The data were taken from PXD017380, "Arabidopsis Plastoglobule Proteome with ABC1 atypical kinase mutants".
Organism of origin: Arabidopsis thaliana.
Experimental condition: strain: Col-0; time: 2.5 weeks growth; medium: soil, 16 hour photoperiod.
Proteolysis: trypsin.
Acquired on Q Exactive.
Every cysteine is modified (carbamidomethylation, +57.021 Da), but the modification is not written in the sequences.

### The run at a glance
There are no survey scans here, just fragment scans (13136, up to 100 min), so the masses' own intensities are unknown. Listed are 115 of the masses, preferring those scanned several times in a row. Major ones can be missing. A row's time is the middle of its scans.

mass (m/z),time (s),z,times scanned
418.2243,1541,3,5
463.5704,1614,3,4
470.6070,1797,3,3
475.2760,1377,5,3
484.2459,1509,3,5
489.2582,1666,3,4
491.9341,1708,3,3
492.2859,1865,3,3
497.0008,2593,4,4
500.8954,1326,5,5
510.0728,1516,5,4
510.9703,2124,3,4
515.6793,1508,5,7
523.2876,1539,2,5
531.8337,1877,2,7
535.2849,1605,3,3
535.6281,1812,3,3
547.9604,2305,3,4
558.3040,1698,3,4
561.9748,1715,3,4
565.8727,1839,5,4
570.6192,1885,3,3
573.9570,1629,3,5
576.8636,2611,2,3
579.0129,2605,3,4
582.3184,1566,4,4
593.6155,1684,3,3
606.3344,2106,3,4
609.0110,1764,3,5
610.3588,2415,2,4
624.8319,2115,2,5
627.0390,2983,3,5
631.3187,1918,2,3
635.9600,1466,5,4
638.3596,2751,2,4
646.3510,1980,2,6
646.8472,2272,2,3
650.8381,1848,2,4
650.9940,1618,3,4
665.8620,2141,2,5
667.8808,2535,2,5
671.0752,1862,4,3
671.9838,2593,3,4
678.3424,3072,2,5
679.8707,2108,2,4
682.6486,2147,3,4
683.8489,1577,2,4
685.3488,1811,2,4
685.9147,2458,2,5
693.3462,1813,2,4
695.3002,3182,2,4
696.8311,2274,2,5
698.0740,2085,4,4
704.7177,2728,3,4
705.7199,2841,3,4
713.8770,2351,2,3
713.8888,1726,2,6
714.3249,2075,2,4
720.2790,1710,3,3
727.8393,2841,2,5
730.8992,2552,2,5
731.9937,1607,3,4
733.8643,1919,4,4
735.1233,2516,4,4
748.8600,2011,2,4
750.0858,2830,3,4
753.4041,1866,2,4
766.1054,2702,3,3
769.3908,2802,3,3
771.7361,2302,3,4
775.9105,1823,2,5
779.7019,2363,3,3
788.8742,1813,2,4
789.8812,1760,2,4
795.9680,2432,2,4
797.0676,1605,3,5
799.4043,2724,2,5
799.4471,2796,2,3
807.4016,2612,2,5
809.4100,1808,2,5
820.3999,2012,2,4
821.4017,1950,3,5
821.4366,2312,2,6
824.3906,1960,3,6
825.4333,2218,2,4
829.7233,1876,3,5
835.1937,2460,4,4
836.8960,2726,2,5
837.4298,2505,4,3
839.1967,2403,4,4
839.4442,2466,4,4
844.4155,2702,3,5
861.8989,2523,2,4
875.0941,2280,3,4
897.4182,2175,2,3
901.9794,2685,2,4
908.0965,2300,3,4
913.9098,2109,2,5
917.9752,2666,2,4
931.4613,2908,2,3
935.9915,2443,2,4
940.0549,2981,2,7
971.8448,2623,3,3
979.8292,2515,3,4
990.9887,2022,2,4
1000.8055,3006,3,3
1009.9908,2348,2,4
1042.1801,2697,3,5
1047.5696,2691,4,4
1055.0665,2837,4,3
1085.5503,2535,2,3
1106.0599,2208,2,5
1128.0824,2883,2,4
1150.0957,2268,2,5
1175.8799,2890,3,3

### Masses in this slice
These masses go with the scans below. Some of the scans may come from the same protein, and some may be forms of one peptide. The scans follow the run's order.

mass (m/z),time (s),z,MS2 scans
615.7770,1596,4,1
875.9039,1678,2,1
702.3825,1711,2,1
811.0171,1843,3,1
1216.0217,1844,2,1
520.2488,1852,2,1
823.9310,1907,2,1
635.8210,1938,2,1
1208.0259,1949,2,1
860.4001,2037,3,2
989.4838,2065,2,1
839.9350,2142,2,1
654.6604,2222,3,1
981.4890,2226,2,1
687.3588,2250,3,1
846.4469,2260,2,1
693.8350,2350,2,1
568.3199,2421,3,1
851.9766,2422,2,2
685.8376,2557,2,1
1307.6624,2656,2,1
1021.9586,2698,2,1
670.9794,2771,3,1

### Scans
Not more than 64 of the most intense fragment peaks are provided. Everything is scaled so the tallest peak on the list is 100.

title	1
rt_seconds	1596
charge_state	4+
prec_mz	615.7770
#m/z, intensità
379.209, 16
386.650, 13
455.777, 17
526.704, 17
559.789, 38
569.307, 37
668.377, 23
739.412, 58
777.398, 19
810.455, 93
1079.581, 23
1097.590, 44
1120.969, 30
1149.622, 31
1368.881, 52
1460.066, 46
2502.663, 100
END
What it could be:
1. GPHNM(ox)CGM(ox)DTMVSTVAAVHTSPK (25%)
2. GPHNM(ox)CGMDTM(ox)VSTVAAVHTSPK (15%)
3. GPHNMCGM(ox)DTM(ox)VSTVAAVHTSPK (15%)
The doubt is over which residue is modified.
Peak identities (first sequence): 379.209 (internal AAVH), 569.307 (y5), 668.377 (y6), 739.412 (y7), 810.455 (y8), 1079.581 (y11-H2O), 1097.590 (y11)

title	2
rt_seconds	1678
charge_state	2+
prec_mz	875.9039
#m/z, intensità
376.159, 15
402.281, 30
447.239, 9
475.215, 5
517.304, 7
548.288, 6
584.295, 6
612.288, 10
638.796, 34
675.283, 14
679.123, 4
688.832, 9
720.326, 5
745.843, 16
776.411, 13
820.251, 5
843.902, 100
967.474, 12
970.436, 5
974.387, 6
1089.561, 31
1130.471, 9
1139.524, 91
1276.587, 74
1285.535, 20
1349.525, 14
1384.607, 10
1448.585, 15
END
What it could be:
1. LM(ox)DVHGDYSAEDVGVK (99%)
Peak identities: 376.159 (b3), 475.215 (b4), 517.304 (y5), 548.288 (b5-CH4SO), 612.288 (b5), 638.796 (y12^2+), 745.843 (y14^2+), 843.902 (precursor-CH4SO^2+), 967.474 (y9), 1139.524 (y11), 1276.587 (y12), 1285.535 (b12-CH4SO), 1349.525 (b12), 1384.607 (b13-CH4SO), 1448.585 (b13)

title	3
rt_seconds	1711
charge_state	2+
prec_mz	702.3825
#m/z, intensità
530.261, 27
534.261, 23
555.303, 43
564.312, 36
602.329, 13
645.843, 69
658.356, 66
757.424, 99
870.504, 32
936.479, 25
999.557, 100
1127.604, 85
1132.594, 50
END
What it could be:
1. LYQELVKEEPR (99%)
Peak identities: 530.261 (y4), 534.261 (b4), 555.303 (y9-H2O^2+), 564.312 (y9^2+), 645.843 (y10^2+), 658.356 (y5), 757.424 (y6), 870.504 (y7), 999.557 (y8), 1127.604 (y9), 1132.594 (b9)

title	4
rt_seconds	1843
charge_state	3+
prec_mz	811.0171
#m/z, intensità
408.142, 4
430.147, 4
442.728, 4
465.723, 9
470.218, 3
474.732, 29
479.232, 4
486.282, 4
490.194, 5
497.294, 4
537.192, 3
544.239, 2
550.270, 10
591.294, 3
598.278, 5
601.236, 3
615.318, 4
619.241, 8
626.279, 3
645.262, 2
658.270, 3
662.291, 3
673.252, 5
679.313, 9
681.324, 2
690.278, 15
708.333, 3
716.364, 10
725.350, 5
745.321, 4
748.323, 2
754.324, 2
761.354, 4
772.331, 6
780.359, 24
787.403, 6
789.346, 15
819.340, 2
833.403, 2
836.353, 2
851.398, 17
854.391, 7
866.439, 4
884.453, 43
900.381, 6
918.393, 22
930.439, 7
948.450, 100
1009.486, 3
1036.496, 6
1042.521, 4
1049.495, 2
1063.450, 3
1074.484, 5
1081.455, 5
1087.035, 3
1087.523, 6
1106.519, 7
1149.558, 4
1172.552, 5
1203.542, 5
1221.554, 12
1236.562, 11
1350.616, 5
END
What it could be:
1. M(ox)LNDEAVEYEDGTPATEAQM(ox)GK (99%)
Peak identities: 408.142 (internal YED), 442.728 (y9-CH4SO^2+), 465.723 (y9-H2O^2+), 474.732 (y9^2+), 479.232 (y4), 490.194 (b4), 550.270 (y5), 601.236 (b5-H2O), 619.241 (b5), 626.279 (b6-CH4SO), 662.291 (y6-NH3), 673.252 (b6-NH3), 679.313 (y6), 690.278 (b6), 716.364 (y7-CH4SO), 725.350 (b7-CH4SO), 748.323 (y14-H2O^2+), 761.354 (a7), 772.331 (b7-NH3), 780.359 (y7), 787.403 (y8-CH4SO), 789.346 (b7), 851.398 (y8), 854.391 (b8-CH4SO), 884.453 (y9-CH4SO), 900.381 (b8-H2O), 918.393 (b8), 930.439 (y9-H2O), 948.450 (y9), 1042.521 (y11-CH4SO), 1049.495 (y10), 1063.450 (b9-H2O), 1081.455 (b9), 1106.519 (y11), 1203.542 (y12-H2O), 1221.554 (y12)

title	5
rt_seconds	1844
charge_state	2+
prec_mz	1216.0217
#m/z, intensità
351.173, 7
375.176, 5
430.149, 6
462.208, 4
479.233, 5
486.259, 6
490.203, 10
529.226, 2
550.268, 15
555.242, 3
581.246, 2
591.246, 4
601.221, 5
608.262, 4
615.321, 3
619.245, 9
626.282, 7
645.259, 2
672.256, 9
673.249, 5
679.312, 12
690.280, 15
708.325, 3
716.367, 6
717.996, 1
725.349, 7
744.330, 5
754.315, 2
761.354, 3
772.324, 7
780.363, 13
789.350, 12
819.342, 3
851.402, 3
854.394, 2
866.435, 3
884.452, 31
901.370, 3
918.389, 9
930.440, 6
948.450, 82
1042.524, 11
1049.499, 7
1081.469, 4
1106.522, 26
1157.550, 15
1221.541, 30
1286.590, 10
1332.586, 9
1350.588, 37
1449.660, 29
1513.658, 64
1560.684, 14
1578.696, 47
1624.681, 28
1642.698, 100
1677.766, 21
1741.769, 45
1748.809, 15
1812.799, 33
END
The same neutral mass as scan 4, at another charge and at about the same time. Shared peaks include scan 4's y5, y6, y7, y8, y9, y10, y11 and y12.
What it could be:
1. M(ox)LNDEAVEYEDGTPATEAQM(ox)GK (99%)
Peak identities: 351.173 (y3), 375.176 (b3), 462.208 (y4-NH3), 479.233 (y4), 490.203 (b4), 550.268 (y5), 555.242 (b5-CH4SO), 591.246 (a5), 619.245 (b5), 626.282 (b6-CH4SO), 673.249 (b6-NH3), 679.312 (y6), 690.280 (b6), 716.367 (y7-CH4SO), 725.349 (b7-CH4SO), 761.354 (a7), 772.324 (b7-NH3), 780.363 (y7), 789.350 (b7), 851.402 (y8), 854.394 (b8-CH4SO), 884.452 (y9-CH4SO), 901.370 (b8-NH3), 918.389 (b8), 930.440 (y9-H2O), 948.450 (y9), 1042.524 (y11-CH4SO), 1049.499 (y10), 1081.469 (b9), 1106.522 (y11), 1157.550 (y12-CH4SO), 1221.541 (y12), 1286.590 (y13-CH4SO), 1332.586 (y13-H2O), 1350.588 (y13), 1449.660 (y14-CH4SO), 1513.658 (y14), 1578.696 (y15-CH4SO), 1624.681 (y15-H2O), 1642.698 (y15), 1677.766 (y16-CH4SO), 1741.769 (y16), 1748.809 (y17-CH4SO), 1812.799 (y17)

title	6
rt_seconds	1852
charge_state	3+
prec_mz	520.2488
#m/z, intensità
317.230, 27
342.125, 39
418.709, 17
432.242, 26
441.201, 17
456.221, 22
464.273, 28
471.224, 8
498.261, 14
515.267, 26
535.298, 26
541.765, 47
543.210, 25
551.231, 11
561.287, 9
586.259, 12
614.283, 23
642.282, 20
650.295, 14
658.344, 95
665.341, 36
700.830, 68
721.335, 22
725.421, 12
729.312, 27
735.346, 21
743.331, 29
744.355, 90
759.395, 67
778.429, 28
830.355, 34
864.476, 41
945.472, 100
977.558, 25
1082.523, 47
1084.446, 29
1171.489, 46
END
What it could be:
1. ASGNFHWTPEDVAK (99%)
Peak identities: 432.242 (y4), 541.765 (y9^2+), 561.287 (y5), 658.344 (y6), 700.830 (y12^2+), 735.346 (y13-H2O^2+), 744.355 (y13^2+), 759.395 (y7), 945.472 (y8), 1082.523 (y9)

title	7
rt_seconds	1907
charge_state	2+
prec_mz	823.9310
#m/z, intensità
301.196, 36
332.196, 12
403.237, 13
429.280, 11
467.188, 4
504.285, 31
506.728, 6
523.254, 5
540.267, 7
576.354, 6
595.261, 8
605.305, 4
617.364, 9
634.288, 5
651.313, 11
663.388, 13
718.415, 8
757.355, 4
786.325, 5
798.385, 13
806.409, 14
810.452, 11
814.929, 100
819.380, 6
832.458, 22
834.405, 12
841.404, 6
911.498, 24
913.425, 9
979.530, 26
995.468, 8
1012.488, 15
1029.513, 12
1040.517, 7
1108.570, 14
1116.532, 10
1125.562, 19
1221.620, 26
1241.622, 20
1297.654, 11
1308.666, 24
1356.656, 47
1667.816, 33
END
What it could be:
1. QPLSNQFNTITAQGK (99%)
Peak identities: 332.196 (y3), 403.237 (y4), 504.285 (y5), 523.254 (b5-NH3), 617.364 (y6), 651.313 (b6-NH3), 718.415 (y7), 798.385 (b7-NH3), 814.929 (precursor-H2O^2+), 832.458 (y8), 979.530 (y9), 1012.488 (b9-H2O), 1125.562 (b10-H2O), 1221.620 (y11), 1297.654 (b12-H2O), 1308.666 (y12)

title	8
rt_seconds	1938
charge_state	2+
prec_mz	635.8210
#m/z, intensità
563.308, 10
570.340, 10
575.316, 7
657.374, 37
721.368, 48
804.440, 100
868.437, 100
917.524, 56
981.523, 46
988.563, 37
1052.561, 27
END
What it could be:
1. M(ox)AAIFSAAVM(ox)AR (90%)
Peak identities: 570.340 (y6-CH4SO), 657.374 (y7-CH4SO), 721.368 (y7), 804.440 (y8-CH4SO), 868.437 (y8), 917.524 (y9-CH4SO), 981.523 (y9), 988.563 (y10-CH4SO), 1052.561 (y10)

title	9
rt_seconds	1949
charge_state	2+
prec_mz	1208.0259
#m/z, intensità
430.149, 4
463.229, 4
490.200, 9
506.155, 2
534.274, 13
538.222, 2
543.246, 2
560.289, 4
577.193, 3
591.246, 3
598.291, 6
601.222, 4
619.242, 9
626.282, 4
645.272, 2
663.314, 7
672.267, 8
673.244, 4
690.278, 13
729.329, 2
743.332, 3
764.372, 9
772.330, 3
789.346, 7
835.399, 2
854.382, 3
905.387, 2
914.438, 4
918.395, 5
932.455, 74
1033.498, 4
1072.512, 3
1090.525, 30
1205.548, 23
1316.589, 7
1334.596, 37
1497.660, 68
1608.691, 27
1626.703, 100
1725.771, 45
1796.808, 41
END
Against scan 5, the neutral mass is about 15.99 Da lighter. Recurring here: scan 5's b4, b5, b6, b7 and b8. Moved by the same mass: scan 5's y5 to 534.274, y6 to 663.314, y7 to 764.372, y8 to 835.399, y9 to 932.455.
What it could be:
1. M(ox)LNDEAVEYEDGTPATEAQMGK (99%)
Peak identities: 463.229 (y4), 490.200 (b4), 534.274 (y5), 591.246 (a5), 601.222 (b5-H2O), 619.242 (b5), 626.282 (b6-CH4SO), 663.314 (y6), 672.267 (b6-H2O), 673.244 (b6-NH3), 690.278 (b6), 764.372 (y7), 772.330 (b7-NH3), 789.346 (b7), 835.399 (y8), 854.382 (y16-H2O^2+), 914.438 (y9-H2O), 918.395 (b8), 932.455 (y9), 1033.498 (y10), 1072.512 (y11-H2O), 1090.525 (y11), 1205.548 (y12), 1316.589 (y13-H2O), 1334.596 (y13), 1497.660 (y14), 1608.691 (y15-H2O), 1626.703 (y15), 1725.771 (y16), 1796.808 (y17)

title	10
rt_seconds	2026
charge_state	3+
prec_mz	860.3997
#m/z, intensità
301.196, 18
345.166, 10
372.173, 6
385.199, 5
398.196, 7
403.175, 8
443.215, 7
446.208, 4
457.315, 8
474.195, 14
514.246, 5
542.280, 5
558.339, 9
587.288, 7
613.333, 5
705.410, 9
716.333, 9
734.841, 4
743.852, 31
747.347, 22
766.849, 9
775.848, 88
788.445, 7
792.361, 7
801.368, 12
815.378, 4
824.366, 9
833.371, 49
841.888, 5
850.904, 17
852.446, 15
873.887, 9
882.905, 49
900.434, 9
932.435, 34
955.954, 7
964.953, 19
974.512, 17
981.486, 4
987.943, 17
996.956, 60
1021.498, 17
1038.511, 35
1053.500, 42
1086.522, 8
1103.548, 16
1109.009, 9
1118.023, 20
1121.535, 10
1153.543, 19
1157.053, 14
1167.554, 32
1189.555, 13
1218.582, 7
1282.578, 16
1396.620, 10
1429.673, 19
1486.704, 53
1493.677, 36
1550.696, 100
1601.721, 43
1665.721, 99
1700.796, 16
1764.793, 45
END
What it could be:
1. AMAAEIEVVDGPNDEGEM(ox)FTRPGK (99%)
Peak identities: 345.166 (b4), 443.215 (internal AEIE), 558.339 (y5), 587.288 (b6), 705.410 (y6), 716.333 (b7), 743.852 (y14-CH4SO^2+), 747.347 (y13^2+), 766.849 (y14-H2O^2+), 775.848 (y14^2+), 788.445 (y7-CH4SO), 801.368 (y15-CH4SO^2+), 824.366 (y15-H2O^2+), 833.371 (y15^2+), 850.904 (y16-CH4SO^2+), 852.446 (y7), 873.887 (y16-H2O^2+), 882.905 (y16^2+), 900.434 (y17-CH4SO^2+), 932.435 (y17^2+), 964.953 (y18-CH4SO^2+), 974.512 (y9-CH4SO), 981.486 (y8), 987.943 (y18-H2O^2+), 996.956 (y18^2+), 1021.498 (y19-CH4SO^2+), 1038.511 (y9), 1053.500 (y19^2+), 1086.522 (b11), 1103.548 (y10-CH4SO), 1109.009 (y20-H2O^2+), 1118.023 (y20^2+), 1121.535 (y21-CH4SO^2+), 1153.543 (y21^2+), 1167.554 (y10), 1218.582 (y11-CH4SO), 1282.578 (y11), 1396.620 (y12), 1429.673 (y13-CH4SO), 1486.704 (y14-CH4SO), 1493.677 (y13), 1550.696 (y14), 1601.721 (y15-CH4SO), 1665.721 (y15), 1700.796 (y16-CH4SO), 1764.793 (y16)

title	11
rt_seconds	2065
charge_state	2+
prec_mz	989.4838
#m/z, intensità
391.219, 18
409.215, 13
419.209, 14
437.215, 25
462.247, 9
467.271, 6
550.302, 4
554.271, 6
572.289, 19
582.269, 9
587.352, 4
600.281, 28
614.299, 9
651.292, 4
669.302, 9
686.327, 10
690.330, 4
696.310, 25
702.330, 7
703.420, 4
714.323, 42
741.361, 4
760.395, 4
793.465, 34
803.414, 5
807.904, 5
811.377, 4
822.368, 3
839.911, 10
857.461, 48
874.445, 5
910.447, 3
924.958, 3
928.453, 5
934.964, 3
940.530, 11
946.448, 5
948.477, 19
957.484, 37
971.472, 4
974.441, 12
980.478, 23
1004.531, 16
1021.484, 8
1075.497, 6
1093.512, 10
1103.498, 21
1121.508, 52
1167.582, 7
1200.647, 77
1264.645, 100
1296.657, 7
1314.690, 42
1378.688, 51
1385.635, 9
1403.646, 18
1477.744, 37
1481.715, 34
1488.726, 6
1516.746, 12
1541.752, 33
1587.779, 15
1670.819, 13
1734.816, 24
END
What it could be:
1. EGLHYNPYFPGGAIAM(ox)PK (99%)
Peak identities: 419.209 (b4-H2O), 437.215 (b4), 462.247 (y4), 572.289 (a5), 582.269 (b5-H2O), 600.281 (b5), 686.327 (a6), 696.310 (b6-H2O), 702.330 (b13^2+), 714.323 (b6), 760.395 (y8), 793.465 (y9-CH4SO), 811.377 (b7), 839.911 (y15^2+), 857.461 (y9), 924.958 (y17^2+), 940.530 (y10-CH4SO), 946.448 (a8), 957.484 (precursor-CH4SO^2+), 974.441 (b8), 980.478 (precursor-H2O^2+), 1004.531 (y10), 1093.512 (a9), 1103.498 (b9-H2O), 1121.508 (b9), 1167.582 (y11), 1200.647 (y12-CH4SO), 1264.645 (y12), 1314.690 (y13-CH4SO), 1378.688 (y13), 1385.635 (b13-H2O), 1403.646 (b13), 1488.726 (a14), 1516.746 (b14), 1541.752 (y14), 1587.779 (b15), 1734.816 (b16)

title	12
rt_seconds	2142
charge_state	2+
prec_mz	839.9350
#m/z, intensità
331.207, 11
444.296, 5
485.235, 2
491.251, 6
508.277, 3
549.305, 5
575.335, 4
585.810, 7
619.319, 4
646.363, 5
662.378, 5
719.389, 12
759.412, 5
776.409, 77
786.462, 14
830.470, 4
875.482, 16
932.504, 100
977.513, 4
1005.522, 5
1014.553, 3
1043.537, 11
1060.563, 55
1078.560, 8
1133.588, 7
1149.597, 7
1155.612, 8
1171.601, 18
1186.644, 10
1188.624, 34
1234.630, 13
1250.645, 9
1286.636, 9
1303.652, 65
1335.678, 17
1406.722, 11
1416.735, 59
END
What it could be:
1. YVLDQQGVGGSMIGVR (99%)
Peak identities: 331.207 (y3), 444.296 (y4), 485.235 (internal LDQQ), 491.251 (b4), 575.335 (y5), 585.810 (y12-H2O^2+), 619.319 (b5), 662.378 (y6), 719.389 (y7), 776.409 (y8), 875.482 (y9), 932.504 (y10), 1043.537 (y11-NH3), 1060.563 (y11), 1171.601 (y12-NH3), 1188.624 (y12), 1286.636 (y13-NH3), 1303.652 (y13), 1416.735 (y14)

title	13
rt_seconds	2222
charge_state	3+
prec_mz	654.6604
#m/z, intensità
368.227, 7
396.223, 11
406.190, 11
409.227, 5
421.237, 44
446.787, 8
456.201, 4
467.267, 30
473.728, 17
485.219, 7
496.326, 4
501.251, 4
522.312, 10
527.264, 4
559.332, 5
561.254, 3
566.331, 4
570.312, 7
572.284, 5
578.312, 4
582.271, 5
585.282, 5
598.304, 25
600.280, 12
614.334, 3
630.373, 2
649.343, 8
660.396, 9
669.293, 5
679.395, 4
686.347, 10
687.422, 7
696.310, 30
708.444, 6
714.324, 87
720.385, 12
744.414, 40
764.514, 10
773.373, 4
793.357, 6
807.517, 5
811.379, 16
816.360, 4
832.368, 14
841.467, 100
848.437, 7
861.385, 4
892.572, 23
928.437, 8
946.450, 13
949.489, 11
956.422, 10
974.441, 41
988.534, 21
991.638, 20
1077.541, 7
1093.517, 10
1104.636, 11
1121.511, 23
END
Relative to scan 11, the neutral mass is about 15.99 Da lighter. Shared peaks include scan 11's b5, b6, b7, b8 and b9. Shifted by that mass: scan 11's y8 to 744.414, y9 to 841.467, y10 to 988.534.
What it could be:
1. EGLHYNPYFPGGAIAMPK (90%)
Peak identities: 406.190 (b7^2+), 421.237 (y9^2+), 467.267 (internal PGGAIA), 559.332 (y5), 561.254 (b9^2+), 572.284 (a5), 582.271 (b5-H2O), 600.280 (b5), 630.373 (y6), 696.310 (b6-H2O), 714.324 (b6), 744.414 (y8), 811.379 (b7), 841.467 (y9), 946.450 (a8), 956.422 (b8-H2O), 974.441 (b8), 988.534 (y10), 1093.517 (a9), 1121.511 (b9)

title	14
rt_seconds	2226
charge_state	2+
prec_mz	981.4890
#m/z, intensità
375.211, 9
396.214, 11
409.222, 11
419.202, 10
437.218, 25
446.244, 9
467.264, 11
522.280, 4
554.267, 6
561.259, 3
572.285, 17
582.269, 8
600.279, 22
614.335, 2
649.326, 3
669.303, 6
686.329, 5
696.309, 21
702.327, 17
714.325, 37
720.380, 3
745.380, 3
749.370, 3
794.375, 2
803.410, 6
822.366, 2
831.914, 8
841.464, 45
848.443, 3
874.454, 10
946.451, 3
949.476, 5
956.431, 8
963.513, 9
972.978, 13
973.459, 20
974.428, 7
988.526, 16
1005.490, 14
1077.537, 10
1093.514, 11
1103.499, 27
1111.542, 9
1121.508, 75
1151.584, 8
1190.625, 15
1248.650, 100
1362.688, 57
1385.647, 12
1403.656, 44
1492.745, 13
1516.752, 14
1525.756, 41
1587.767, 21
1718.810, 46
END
The same neutral mass as scan 13, at another charge and at about the same time. Shared peaks include that scan's b5, b6, b8, b9, b9^2+, y9 and y10.
What it could be:
1. EGLHYNPYFPGGAIAMPK (99%)
Peak identities: 375.211 (y3), 409.222 (a4), 419.202 (b4-H2O), 437.218 (b4), 446.244 (y4), 467.264 (internal PGGAIA), 561.259 (b9^2+), 572.285 (a5), 582.269 (b5-H2O), 600.279 (b5), 686.329 (a6), 696.309 (b6-H2O), 702.327 (b13^2+), 714.325 (b6), 794.375 (b15^2+), 831.914 (y15^2+), 841.464 (y9), 946.451 (a8), 956.431 (b8-H2O), 972.978 (precursor-NH3^2+), 974.428 (b8), 988.526 (y10), 1093.514 (a9), 1103.499 (b9-H2O), 1121.508 (b9), 1151.584 (y11), 1248.650 (y12), 1362.688 (y13), 1385.647 (b13-H2O), 1403.656 (b13), 1525.756 (y14), 1587.767 (b15), 1718.810 (b16)

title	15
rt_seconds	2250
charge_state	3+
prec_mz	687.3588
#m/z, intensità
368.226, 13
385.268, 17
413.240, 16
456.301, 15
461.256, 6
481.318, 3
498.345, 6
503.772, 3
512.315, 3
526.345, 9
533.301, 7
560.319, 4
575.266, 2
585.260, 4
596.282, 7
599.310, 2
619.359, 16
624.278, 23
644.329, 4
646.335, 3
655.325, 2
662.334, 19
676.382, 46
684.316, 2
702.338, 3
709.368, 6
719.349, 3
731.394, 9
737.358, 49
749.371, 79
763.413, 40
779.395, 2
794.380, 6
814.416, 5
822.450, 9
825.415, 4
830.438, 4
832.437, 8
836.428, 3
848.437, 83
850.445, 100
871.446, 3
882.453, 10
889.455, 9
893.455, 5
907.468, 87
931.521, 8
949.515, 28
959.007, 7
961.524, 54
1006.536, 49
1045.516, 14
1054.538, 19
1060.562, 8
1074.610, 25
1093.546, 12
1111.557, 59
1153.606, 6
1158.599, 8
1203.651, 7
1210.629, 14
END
What it could be:
1. SQDHGVLLVGFGSSGYAPIR (99%)
Peak identities: 503.772 (b10^2+), 596.282 (a6), 619.359 (y5), 624.278 (b6), 676.382 (y6), 709.368 (a7), 719.349 (b7-H2O), 737.358 (b7), 763.413 (y7), 794.380 (b16-NH3^2+), 822.450 (a8), 832.437 (b8-H2O), 850.445 (b8), 889.455 (y9-H2O), 907.468 (y9), 949.515 (b9), 1006.536 (b10), 1054.538 (y10), 1093.546 (y11-H2O), 1111.557 (y11), 1153.606 (b11), 1210.629 (b12)

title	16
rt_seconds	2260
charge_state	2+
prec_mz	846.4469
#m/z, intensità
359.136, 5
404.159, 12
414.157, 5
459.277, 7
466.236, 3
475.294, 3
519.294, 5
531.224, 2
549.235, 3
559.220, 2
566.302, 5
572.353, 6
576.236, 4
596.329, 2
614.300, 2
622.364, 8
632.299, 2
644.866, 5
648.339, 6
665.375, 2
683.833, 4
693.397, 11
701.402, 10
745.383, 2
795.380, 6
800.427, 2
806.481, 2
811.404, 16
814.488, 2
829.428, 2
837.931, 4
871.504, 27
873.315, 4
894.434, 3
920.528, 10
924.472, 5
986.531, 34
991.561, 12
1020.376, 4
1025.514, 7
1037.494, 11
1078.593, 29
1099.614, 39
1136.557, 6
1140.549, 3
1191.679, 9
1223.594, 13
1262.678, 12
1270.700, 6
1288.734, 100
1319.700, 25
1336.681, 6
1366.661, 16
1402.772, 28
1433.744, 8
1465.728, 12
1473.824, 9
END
What it could be:
1. M(ox)AANPLSANLAFNTIK (99%)
Peak identities: 404.159 (b4), 475.294 (y4), 614.300 (b6), 622.364 (y5), 644.866 (y12^2+), 693.397 (y6), 806.481 (y7), 837.931 (precursor-NH3^2+), 920.528 (y8), 991.561 (y9), 1078.593 (y10), 1191.679 (y11), 1270.700 (y12-H2O), 1288.734 (y12), 1402.772 (y13), 1473.824 (y14)

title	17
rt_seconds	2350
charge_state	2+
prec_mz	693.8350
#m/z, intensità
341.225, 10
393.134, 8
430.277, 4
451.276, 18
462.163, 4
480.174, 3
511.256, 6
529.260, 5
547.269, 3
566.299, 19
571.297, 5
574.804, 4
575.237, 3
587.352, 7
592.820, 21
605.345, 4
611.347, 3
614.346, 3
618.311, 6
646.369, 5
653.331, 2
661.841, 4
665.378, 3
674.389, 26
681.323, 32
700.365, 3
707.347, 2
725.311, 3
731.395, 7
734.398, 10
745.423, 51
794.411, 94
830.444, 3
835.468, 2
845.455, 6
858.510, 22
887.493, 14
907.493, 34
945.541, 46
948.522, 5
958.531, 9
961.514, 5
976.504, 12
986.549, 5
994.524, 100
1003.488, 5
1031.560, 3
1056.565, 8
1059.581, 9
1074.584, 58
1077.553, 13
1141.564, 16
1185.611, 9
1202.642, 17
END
What it could be:
1. SSAM(ox)SIIDDYLR (99%)
Peak identities: 462.163 (b5-H2O), 480.174 (b5), 566.299 (y4), 661.841 (precursor-CH4SO^2+), 681.323 (y5), 794.411 (y6), 907.493 (y7), 976.504 (y8-H2O), 994.524 (y8), 1141.564 (y9)

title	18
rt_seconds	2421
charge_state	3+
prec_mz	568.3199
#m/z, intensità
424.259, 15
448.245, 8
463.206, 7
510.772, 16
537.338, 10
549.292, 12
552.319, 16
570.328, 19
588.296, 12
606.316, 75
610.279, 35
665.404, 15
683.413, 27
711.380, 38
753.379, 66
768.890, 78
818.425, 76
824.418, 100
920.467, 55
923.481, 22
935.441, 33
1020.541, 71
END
What it could be:
1. ALGLQSLPVAFGTETAK (99%)
Peak identities: 448.245 (y4), 510.772 (y10^2+), 549.292 (y5), 552.319 (b6-H2O), 570.328 (b6), 588.296 (y6-H2O), 606.316 (y6), 665.404 (b7-H2O), 683.413 (b7), 753.379 (y7), 824.418 (y8), 923.481 (y9), 1020.541 (y10)

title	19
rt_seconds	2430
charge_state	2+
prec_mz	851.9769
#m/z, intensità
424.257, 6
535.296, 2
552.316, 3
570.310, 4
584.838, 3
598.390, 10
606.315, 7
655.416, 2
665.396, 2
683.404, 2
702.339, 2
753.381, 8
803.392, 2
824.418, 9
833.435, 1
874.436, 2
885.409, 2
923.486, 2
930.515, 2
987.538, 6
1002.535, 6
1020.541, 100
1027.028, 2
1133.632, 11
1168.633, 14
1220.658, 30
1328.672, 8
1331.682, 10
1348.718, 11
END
Same neutral mass as scan 18, at another charge and at about the same time. Recurring here: scan 18's y6, y7, y8, y9 and y10.
What it could be:
1. ALGLQSLPVAFGTETAK (99%)
Peak identities: 552.316 (b6-H2O), 606.315 (y6), 665.396 (b7-H2O), 753.381 (y7), 824.418 (y8), 923.486 (y9), 1002.535 (y10-H2O), 1020.541 (y10), 1133.632 (y11), 1220.658 (y12), 1331.682 (y13-NH3), 1348.718 (y13)

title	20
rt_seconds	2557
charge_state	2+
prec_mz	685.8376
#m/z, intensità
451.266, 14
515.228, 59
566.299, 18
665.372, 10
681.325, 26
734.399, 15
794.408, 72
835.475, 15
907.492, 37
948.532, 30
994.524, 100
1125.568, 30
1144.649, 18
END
Against scan 17, the neutral mass is about 15.99 Da lighter. The peaks in common include scan 17's y4, y5, y6, y7 and y8. Shifted by that mass: scan 17's y9 to 1125.568.
What it could be:
1. SSAMSIIDDYLR (99%)
Peak identities: 451.266 (y3), 566.299 (y4), 681.325 (y5), 794.408 (y6), 907.492 (y7), 994.524 (y8), 1125.568 (y9)

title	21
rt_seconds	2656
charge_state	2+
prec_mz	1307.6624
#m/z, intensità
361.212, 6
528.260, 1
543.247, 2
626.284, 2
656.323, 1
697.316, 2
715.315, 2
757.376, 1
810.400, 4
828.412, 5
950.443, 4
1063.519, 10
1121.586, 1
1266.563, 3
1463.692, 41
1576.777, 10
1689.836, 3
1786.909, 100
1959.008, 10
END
What it could be:
1. LPTDTQTAPILPTSDLPTEFDWR (90%)
Peak identities: 528.260 (b5), 543.247 (internal PTDTQ), 656.323 (b6), 757.376 (b7), 810.400 (b8-H2O), 828.412 (b8), 950.443 (y7), 1063.519 (y8), 1463.692 (y12), 1576.777 (y13), 1689.836 (y14), 1786.909 (y15), 1959.008 (y17)

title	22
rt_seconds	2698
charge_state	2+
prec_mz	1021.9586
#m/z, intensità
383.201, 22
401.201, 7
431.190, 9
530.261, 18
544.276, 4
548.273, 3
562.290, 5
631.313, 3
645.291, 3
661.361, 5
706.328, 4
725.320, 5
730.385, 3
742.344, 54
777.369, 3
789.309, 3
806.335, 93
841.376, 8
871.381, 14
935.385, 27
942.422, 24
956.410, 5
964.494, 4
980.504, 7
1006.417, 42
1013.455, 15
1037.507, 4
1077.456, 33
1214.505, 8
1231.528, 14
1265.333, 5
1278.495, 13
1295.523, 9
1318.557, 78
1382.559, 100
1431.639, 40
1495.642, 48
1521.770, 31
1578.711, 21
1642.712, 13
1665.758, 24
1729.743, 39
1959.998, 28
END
What it could be:
1. DVVSFLSW(diox)AAEPEM(ox)EER (85%)
2. DVVSFLSW(diox)AAEP(ox)EMEER (5%)
The doubt is over which residue is modified.
Peak identities (first sequence): 401.201 (b4), 530.261 (b5-H2O), 548.273 (b5), 661.361 (b6), 730.385 (b7-H2O), 742.344 (y6-CH4SO), 789.309 (y6-NH3), 806.335 (y6), 871.381 (y7-CH4SO), 935.385 (y7), 942.422 (y8-CH4SO), 1006.417 (y8), 1013.455 (y9-CH4SO), 1077.456 (y9), 1231.528 (y10-CH4SO), 1278.495 (y10-NH3), 1295.523 (y10), 1318.557 (y11-CH4SO), 1382.559 (y11), 1431.639 (y12-CH4SO), 1495.642 (y12), 1578.711 (y13-CH4SO), 1642.712 (y13), 1729.743 (y14)

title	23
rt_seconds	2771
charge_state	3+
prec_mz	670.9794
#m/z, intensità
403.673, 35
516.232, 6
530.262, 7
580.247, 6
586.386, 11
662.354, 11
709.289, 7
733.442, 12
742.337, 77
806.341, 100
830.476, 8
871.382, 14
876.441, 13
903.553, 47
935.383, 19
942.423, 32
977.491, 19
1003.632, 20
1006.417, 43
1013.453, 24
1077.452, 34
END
Relative to scan 22, this peptide measures about 31.99 Da lighter. Shared peaks include that scan's y6, y7, y8 and y9.
What it could be:
1. DVVSFLSWAAEPEM(ox)EER (90%)
Peak identities: 403.673 (y6^2+), 530.262 (b5-H2O), 580.247 (y4), 709.289 (y5), 742.337 (y6-CH4SO), 806.341 (y6), 871.382 (y7-CH4SO), 935.383 (y7), 942.423 (y8-CH4SO), 1006.417 (y8), 1013.453 (y9-CH4SO), 1077.452 (y9)

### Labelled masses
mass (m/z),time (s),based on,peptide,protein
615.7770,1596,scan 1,GPHNM(ox)CGM(ox)DTMVSTVAAVHTSPK (only a guess),"RD19C, if the peptide is right"
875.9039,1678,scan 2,LM(ox)DVHGDYSAEDVGVK,RPS3AA
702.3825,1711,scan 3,LYQELVKEEPR,Uncharacterized protein (A0A384KTJ9)
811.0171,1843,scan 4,M(ox)LNDEAVEYEDGTPATEAQM(ox)GK,CYC1-2
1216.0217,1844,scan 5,M(ox)LNDEAVEYEDGTPATEAQM(ox)GK,CYC1-2
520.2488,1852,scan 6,ASGNFHWTPEDVAK,CHLG
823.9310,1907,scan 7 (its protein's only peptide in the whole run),QPLSNQFNTITAQGK,PME1 (rests on one peptide)
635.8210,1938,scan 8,M(ox)AAIFSAAVM(ox)AR,AGM1
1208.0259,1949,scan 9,M(ox)LNDEAVEYEDGTPATEAQMGK,CYC1-2
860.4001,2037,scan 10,AMAAEIEVVDGPNDEGEM(ox)FTRPGK,CYC1-2 (or a close relative)
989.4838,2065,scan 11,EGLHYNPYFPGGAIAM(ox)PK,CYC1-2 (or a close relative)
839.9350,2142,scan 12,YVLDQQGVGGSMIGVR,hypothetical protein (A0A7G2EEC1)
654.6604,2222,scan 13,EGLHYNPYFPGGAIAMPK,CYC1-2 (or a close relative)
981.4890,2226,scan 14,EGLHYNPYFPGGAIAMPK,CYC1-2 (or a close relative)
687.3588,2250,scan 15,SQDHGVLLVGFGSSGYAPIR,RD19C
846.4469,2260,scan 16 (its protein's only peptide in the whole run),M(ox)AANPLSANLAFNTIK,DIT1 (rests on one peptide)
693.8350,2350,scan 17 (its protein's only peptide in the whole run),SSAM(ox)SIIDDYLR,At3g61080 (rests on one peptide)
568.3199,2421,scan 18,ALGLQSLPVAFGTETAK,CHLG
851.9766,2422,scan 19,ALGLQSLPVAFGTETAK,CHLG
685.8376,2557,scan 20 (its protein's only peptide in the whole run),SSAMSIIDDYLR,At3g61080 (rests on one peptide)
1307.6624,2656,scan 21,LPTDTQTAPILPTSDLPTEFDWR,RD19C
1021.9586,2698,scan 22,DVVSFLSW(diox)AAEPEM(ox)EER (site uncertain),CYC1-2
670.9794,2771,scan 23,DVVSFLSWAAEPEM(ox)EER,CYC1-2

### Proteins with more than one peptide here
- Scans 4, 5, 9, 10, 11, 13, 14, 22 and 23: 4 peptides of Cytochrome c1 2, heme protein, mitochondrial (CYC1-2, Q9FKS5). These scans cover residues 129-152 and 211-267 of its 307 residues. 2 of the peptides could also come from a close relative.
- Scans 6, 18 and 19: 2 peptides of Chlorophyll synthase, chloroplastic (CHLG, Q38833). These scans cover residues 122-135 and 294-310 of its 387 residues.
- Scans 15 and 21: 2 peptides of Probable cysteine protease RD19C (RD19C, Q9SUL1). These scans cover residues 125-147 and 304-323 of its 373 residues. Scan 1 may belong here too.